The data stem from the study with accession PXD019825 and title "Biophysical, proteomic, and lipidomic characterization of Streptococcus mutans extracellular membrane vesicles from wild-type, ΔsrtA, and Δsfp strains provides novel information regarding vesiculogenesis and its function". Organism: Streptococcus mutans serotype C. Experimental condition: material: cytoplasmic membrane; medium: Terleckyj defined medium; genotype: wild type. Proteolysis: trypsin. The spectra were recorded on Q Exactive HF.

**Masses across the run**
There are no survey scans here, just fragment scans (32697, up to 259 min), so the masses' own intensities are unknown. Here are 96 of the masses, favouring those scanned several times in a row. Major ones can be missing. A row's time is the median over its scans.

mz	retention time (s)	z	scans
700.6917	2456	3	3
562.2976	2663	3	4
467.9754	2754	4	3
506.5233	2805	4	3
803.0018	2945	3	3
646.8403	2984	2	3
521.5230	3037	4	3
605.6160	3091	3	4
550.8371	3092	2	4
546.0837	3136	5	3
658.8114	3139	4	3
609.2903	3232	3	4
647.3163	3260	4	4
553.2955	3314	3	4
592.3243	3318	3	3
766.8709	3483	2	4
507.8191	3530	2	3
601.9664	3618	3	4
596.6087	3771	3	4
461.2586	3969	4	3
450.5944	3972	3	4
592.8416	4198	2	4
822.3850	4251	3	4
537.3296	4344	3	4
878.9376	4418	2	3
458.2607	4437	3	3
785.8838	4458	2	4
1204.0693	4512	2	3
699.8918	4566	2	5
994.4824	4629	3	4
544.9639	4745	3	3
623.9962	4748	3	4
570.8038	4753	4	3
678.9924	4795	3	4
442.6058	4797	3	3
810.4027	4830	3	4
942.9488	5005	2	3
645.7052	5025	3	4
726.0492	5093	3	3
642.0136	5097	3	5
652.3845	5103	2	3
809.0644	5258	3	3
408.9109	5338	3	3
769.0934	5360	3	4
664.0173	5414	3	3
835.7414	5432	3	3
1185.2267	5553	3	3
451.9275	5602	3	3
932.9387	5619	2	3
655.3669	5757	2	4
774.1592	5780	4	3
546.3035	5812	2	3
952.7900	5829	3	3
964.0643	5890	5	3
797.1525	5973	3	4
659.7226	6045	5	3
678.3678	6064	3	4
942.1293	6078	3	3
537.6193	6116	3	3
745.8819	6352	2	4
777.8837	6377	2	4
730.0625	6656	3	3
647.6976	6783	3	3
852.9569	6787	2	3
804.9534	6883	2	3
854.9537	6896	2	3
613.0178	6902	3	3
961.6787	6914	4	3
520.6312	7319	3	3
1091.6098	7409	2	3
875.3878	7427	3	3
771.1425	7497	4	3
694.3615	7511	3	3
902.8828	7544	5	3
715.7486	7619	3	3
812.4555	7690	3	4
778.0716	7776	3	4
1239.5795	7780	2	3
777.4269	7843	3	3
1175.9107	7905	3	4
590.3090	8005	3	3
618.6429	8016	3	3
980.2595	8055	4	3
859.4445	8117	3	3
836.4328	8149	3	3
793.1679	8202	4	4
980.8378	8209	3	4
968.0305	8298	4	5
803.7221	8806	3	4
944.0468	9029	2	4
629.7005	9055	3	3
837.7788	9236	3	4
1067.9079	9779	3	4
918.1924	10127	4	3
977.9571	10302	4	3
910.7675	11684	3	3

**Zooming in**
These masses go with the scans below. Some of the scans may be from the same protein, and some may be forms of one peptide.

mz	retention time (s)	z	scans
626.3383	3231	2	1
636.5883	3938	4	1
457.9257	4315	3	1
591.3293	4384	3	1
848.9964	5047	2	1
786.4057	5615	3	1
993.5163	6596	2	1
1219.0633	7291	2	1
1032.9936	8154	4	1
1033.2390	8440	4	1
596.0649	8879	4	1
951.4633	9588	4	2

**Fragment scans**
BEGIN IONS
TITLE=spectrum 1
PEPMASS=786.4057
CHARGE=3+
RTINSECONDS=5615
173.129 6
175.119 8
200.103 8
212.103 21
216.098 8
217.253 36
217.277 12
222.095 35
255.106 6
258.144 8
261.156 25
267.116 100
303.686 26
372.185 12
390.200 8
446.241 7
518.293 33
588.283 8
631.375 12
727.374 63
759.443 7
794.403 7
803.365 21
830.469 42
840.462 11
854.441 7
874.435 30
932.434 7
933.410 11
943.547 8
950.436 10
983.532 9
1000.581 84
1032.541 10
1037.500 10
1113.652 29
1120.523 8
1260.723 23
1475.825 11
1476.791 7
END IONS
Interpreted peaks:
200.103	int AQ
212.103	int PN
216.098	int SQ
258.144	int KE
261.156	y2
267.116	a2
372.185	y3-H2O
390.200	y3
446.241	int QFIG
518.293	y4
631.375	y5
759.443	y6
830.469	y7
943.547	y8
983.532	y18++
1000.581	y9
1113.652	y10
1260.723	y11
1475.825	y13
Peptide call: MYPNGTFASQFIGLAQIKENK
Probability correct: 0.99
Other possibilities: none
From: Penicillin-binding protein PBP2X (pbp2x, A0AAX1K0V7)

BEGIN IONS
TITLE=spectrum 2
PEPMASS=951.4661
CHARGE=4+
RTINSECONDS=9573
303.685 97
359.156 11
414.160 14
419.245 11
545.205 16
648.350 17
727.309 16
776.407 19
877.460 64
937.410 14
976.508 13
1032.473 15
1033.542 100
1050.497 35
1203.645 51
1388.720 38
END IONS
Interpreted peaks:
414.160	int PSDN
419.245	y3
545.205	int PSDNM
648.350	y5
776.407	y6
877.460	y7
937.410	b10
976.508	y8
1032.473	b11-H2O
1033.542	y9
1050.497	b11
1203.645	y11
1388.720	y13
Peptide call: FGMGSEASGLLPSDNMVTIAMSAFGQGIGVTQTQMLR
Probability correct: 0.90
Other possibilities: none
From: Penicillin-binding protein PBP2X (pbp2x, A0AAX1K0V7)

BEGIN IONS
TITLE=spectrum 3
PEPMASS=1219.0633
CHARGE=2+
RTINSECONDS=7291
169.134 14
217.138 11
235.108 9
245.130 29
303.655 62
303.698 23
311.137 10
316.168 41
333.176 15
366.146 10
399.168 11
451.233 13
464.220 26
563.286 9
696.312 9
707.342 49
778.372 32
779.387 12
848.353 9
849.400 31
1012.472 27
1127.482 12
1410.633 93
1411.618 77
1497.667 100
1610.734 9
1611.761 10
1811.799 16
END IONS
Interpreted peaks:
217.138	a2
235.108	int AY
245.130	b2
311.137	int YF
316.168	b3
333.176	y3
366.146	int MAY
464.220	y4
563.286	y5
707.342	y7
778.372	y8
849.400	y9
1012.472	y10
1127.482	y11
1410.633	y13
1497.667	y14
1610.734	y15
1811.799	y17
Peptide call: LMAYFSNISPWDYAAGSVMGEK
Probability correct: 0.99
Other possibilities: none
From: Inositol monophosphatase family protein (IGS65_002575, A0AAX1K3Q8)

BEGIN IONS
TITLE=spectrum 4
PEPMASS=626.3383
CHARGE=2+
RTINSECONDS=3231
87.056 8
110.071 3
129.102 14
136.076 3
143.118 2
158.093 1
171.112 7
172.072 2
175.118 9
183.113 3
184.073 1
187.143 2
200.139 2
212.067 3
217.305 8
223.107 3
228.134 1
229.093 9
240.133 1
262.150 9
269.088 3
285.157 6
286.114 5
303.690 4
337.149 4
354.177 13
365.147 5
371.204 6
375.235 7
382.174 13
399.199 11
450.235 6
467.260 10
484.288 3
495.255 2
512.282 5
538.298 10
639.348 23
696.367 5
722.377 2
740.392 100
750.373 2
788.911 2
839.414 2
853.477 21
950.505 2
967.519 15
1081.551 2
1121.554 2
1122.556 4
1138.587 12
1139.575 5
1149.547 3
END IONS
Interpreted peaks:
87.056	Imm-N
136.076	Imm-Y
143.118	a2
158.093	y1-NH3
171.112	b2
172.072	int GN
175.118	y1
200.139	int NI-CO
228.134	int NI
229.093	int NN
262.150	y2
285.157	b3
286.114	int GNN
371.204	a4
375.235	y3
382.174	b4-NH3
399.199	b4
484.288	a5
495.255	b5-NH3
512.282	b5
538.298	y4
639.348	y5
696.367	b7-H2O
722.377	y6-H2O
740.392	y6
853.477	y7
967.519	y8
1121.554	y10-NH3
1138.587	y10
Peptide call: LGNNITTYISR
Probability correct: 0.99
Other possibilities: none
From: ABC transporter, membrane protein (SMU_248, Q8DW31)

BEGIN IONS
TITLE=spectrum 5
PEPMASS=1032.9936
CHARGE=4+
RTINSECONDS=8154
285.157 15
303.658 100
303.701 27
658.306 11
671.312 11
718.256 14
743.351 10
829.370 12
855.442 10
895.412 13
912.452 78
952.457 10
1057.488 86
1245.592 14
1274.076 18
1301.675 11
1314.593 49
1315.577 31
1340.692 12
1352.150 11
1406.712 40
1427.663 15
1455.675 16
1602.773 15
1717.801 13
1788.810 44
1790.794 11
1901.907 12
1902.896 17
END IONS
Interpreted peaks:
285.157	int IGN
671.312	b6
829.370	b8
855.442	y8
895.412	y9-NH3
912.452	y9
1057.488	b10
1314.593	b12
1340.692	y13
1427.663	b13
1602.773	y15
1717.801	y16
1788.810	y17
1901.907	y18
1902.896	y18 M+1
Peptide call: GRLDNDASIDWALGVMNEGNVIADFDSDLIGNGSHAELK
Probability correct: 0.90
Other possibilities: none
From: ABC transporter, membrane protein (SMU_248, Q8DW31)

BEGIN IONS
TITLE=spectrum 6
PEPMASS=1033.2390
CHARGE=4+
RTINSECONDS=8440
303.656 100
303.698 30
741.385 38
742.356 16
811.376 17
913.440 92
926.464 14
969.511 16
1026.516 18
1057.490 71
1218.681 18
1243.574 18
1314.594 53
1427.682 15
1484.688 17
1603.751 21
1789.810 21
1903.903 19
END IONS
Against scan 5, the neutral mass is about 0.98 Da heavier. Recurring here: scan 5's b10, b12 and b13. Shifted by that mass: that scan's y9 to 913.440, y15 to 1603.751, y17 to 1789.810.
Interpreted peaks:
741.385	y7
742.356	b7
811.376	b8-H2O
913.440	y9
1026.516	y10
1057.490	b10
1243.574	b11
1314.594	b12
1427.682	b13
1484.688	b14
1603.751	y15
1789.810	y17
Peptide call: GRLDNDASIDWALGVMNEGNVIADFDSDLIGN[Deamidated]GSHAELK
Probability correct: 0.90
Other possibilities: none
From: ABC transporter, membrane protein (SMU_248, Q8DW31)

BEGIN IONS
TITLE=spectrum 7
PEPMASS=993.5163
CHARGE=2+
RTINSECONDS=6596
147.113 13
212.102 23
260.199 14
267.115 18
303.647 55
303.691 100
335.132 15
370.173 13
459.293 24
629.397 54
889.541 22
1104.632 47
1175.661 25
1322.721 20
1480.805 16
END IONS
Relative to scan 1, the neutral mass is about 371.18 Da lighter. Shifted by that mass: scan 1's y4 to 147.113 (y1 here), y5 to 260.199 (y2 here), y7 to 459.293 (y4 here), y9 to 629.397 (y6 here), y11 to 889.541 (y8 here).
Interpreted peaks:
147.113	y1
212.102	int PN
260.199	y2
267.115	a2
459.293	y4
629.397	y6
889.541	y8
1104.632	y10
1175.661	y11
1322.721	y12
1480.805	y14
Peptide call: MYPNGTFASQFIGLAQIK
Probability correct: 0.99
Other possibilities: none
From: Penicillin-binding protein PBP2X (pbp2x, A0AAX1K0V7)

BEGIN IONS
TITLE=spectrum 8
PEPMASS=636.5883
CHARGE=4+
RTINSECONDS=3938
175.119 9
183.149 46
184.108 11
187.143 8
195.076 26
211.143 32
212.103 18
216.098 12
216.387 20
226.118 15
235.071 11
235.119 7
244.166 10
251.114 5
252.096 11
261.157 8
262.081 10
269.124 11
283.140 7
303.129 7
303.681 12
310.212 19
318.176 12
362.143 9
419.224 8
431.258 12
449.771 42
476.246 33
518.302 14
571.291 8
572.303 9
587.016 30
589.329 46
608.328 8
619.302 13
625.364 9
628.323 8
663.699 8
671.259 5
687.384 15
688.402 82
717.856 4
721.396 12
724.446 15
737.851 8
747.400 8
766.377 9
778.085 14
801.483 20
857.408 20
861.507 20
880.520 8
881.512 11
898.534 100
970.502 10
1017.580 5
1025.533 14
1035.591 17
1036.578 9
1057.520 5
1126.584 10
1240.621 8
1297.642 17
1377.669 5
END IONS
Interpreted peaks:
183.149	int PI-CO
184.108	a2
195.076	b2-NH3
211.143	int PI
212.103	b2
216.098	int NT
235.119	int HP
251.114	b3-H2O
252.096	b3-NH3
261.157	y2
269.124	b3
310.212	int PIV
318.176	y3
419.224	y4
449.771	y9++
476.246	y5
518.302	y10++
572.303	y6-NH3
587.016	y16+++
589.329	y6
625.364	y17+++
663.699	y18+++
687.384	y19+++
688.402	y7
778.085	y22+++
801.483	y8
880.520	y9-H2O
881.512	y9-NH3
898.534	y9
1017.580	y10-H2O
1025.533	b19-H2O++
1035.591	y10
Peptide call: NPGNTADDLRQNLVHPIVLGTGNK
Probability correct: 0.99
Other possibilities: none
From: Penicillin-binding protein PBP2X (pbp2x, A0AAX1K0V7)

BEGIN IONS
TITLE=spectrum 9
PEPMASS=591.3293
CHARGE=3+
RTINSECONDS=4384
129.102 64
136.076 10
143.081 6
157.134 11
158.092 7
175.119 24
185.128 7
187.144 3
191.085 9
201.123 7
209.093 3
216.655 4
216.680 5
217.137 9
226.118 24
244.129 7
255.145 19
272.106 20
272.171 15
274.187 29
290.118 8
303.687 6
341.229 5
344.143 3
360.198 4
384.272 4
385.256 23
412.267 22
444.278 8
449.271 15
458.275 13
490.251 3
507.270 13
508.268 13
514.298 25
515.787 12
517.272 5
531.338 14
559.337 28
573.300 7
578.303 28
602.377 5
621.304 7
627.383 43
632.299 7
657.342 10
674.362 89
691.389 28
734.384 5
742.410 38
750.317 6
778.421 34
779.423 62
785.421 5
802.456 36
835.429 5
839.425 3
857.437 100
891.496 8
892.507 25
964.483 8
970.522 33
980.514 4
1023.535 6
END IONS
Interpreted peaks:
143.081	int AA
157.134	int LA-CO
158.092	y1-NH3
175.119	y1
185.128	int LA
244.129	int DK
255.145	y2-NH3
272.171	y2
341.229	b3
344.143	int IDD
384.272	a4
385.256	y3
412.267	b4
449.271	b8-H2O++
458.275	b8++
507.270	b9-NH3++
514.298	y4
515.787	b9++
531.338	a5
559.337	b5
573.300	b10++
627.383	y5
674.362	b6
742.410	y6
802.456	b7
839.425	y7-H2O
857.437	y7
970.522	y8
Peptide call: RLAAFDKIDDLELPR
Probability correct: 0.99
Other possibilities: none
From: ABC transporter, membrane protein (SMU_248, Q8DW31)
Probable co-eluting peptide: GTMLSIAFANR/2 at m/z 590.81, with b3 290.118, y3 360.198, y5 578.303, y6 691.389, y7 778.421

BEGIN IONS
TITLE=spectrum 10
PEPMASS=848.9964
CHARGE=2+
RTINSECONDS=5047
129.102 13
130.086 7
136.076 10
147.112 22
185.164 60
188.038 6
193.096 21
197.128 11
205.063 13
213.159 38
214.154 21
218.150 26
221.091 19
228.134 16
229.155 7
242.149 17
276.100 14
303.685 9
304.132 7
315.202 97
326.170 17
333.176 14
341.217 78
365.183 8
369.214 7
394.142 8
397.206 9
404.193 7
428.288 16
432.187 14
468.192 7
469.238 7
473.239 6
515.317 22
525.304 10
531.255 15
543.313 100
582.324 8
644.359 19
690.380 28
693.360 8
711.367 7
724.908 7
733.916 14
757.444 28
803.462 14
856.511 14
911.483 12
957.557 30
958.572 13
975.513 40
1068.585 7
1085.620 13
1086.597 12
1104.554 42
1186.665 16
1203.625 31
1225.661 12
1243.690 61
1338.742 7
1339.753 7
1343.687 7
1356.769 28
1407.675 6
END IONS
Interpreted peaks:
129.102	y1-H2O
130.086	y1-NH3
147.112	y1
185.164	a2
213.159	b2
214.154	int QL-CO
218.150	y2
228.134	int VQ
242.149	int QL
315.202	y3
341.217	b3
369.214	int SLPA
428.288	y4
515.317	y5
543.313	y10++
644.359	y6
733.916	y14-H2O++
757.444	y7
856.511	y8
957.557	y9
1068.585	y10-NH3
1085.620	y10
1186.665	y11
1243.690	y12
1339.753	y13-NH3
1356.769	y13
Peptide call: LVQLGTQTVLESLPAK
Probability correct: 0.99
Other possibilities: none
From: ABC transporter, membrane protein (SMU_248, Q8DW31)
Probable co-eluting peptide: GYAGM[Oxidation]VEGDIFPLDAK/2 at m/z 849.91, with b2 221.091, y3 333.176, y6 690.380, y7 803.462, y9 975.513, y10 1104.554, y11 1203.625, y13 1407.675

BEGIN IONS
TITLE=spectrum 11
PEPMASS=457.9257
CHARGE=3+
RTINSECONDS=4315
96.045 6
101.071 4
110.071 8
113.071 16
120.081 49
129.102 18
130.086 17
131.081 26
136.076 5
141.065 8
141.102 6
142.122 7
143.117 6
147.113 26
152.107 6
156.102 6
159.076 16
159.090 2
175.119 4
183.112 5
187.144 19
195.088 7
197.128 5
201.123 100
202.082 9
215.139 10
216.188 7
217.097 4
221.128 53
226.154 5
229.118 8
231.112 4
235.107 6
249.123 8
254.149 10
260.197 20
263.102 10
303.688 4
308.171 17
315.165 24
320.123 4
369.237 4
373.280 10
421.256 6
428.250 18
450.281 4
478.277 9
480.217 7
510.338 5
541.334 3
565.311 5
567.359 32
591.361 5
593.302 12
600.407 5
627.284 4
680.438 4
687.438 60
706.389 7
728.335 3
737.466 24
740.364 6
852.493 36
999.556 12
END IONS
Interpreted peaks:
110.071	Imm-H
120.081	Imm-F
129.102	y1-H2O
130.086	y1-NH3
131.081	a2
141.065	b2-H2O
147.113	y1
159.076	b2
187.144	y3++
254.149	b3-H2O
260.197	y2
308.171	int IGH
320.123	int FN[Deamidated]G
369.237	y7++
373.280	y3
421.256	int IGHI
510.338	y4
567.359	y5
680.438	y6
737.466	y7
852.493	y8
999.556	y9
Peptide call: GTLTFN[Deamidated]GIGHIIK
Probability correct: 0.99
Other possibilities: none
From: ABC transporter, membrane protein (SMU_248, Q8DW31)

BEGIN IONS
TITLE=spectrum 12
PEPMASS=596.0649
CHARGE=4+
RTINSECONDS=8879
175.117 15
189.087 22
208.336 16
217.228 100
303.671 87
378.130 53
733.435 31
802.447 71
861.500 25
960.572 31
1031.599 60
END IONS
Interpreted peaks:
175.117	y1
189.087	b2
378.130	int FDD
733.435	y6
802.447	y14++
861.500	y7
960.572	y8
1031.599	y9
Peptide call: STFDDLVTDLDKAVQSLMVKR
Probability correct: 0.90
Other possibilities: none
From: Inositol monophosphatase family protein (IGS65_002575, A0AAX1K3Q8)

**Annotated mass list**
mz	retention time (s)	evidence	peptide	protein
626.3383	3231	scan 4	LGNNITTYISR	ABC transporter, membrane protein (Q8DW31)
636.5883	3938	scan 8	NPGNTADDLRQNLVHPIVLGTGNK	pbp2x
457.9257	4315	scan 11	GTLTFN[Deamidated]GIGHIIK	ABC transporter, membrane protein (Q8DW31)
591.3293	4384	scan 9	RLAAFDKIDDLELPR	ABC transporter, membrane protein (Q8DW31)
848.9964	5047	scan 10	LVQLGTQTVLESLPAK	ABC transporter, membrane protein (Q8DW31)
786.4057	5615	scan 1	MYPNGTFASQFIGLAQIKENK	pbp2x
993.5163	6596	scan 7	MYPNGTFASQFIGLAQIK	pbp2x
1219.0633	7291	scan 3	LMAYFSNISPWDYAAGSVMGEK	Inositol monophosphatase family protein (A0AAX1K3Q8)
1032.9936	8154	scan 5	GRLDNDASIDWALGVMNEGNVIADFDSDLIGNGSHAELK	ABC transporter, membrane protein (Q8DW31)
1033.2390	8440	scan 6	GRLDNDASIDWALGVMNEGNVIADFDSDLIGN[Deamidated]GSHAELK	ABC transporter, membrane protein (Q8DW31)
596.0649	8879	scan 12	STFDDLVTDLDKAVQSLMVKR	Inositol monophosphatase family protein (A0AAX1K3Q8)
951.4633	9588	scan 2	FGMGSEASGLLPSDNMVTIAMSAFGQGIGVTQTQMLR	pbp2x

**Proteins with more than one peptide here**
- Scans 1, 2, 7 and 8: 4 peptides of Penicillin-binding protein PBP2X (pbp2x, A0AAX1K0V7). These scans cover residues 188-208, 429-465 and 643-666 of its 749 residues.
- Scans 3 and 12: 2 peptides of Inositol monophosphatase family protein (IGS65_002575, A0AAX1K3Q8). These scans cover residues 33-53 and 194-215 of its 252 residues.
- Scans 4, 5, 6, 9, 10 and 11: 5 peptides of ABC transporter, membrane protein (SMU_248, Q8DW31). These scans cover residues 23-37, 74-89, 220-230, 232-270 and 308-320 of its 420 residues.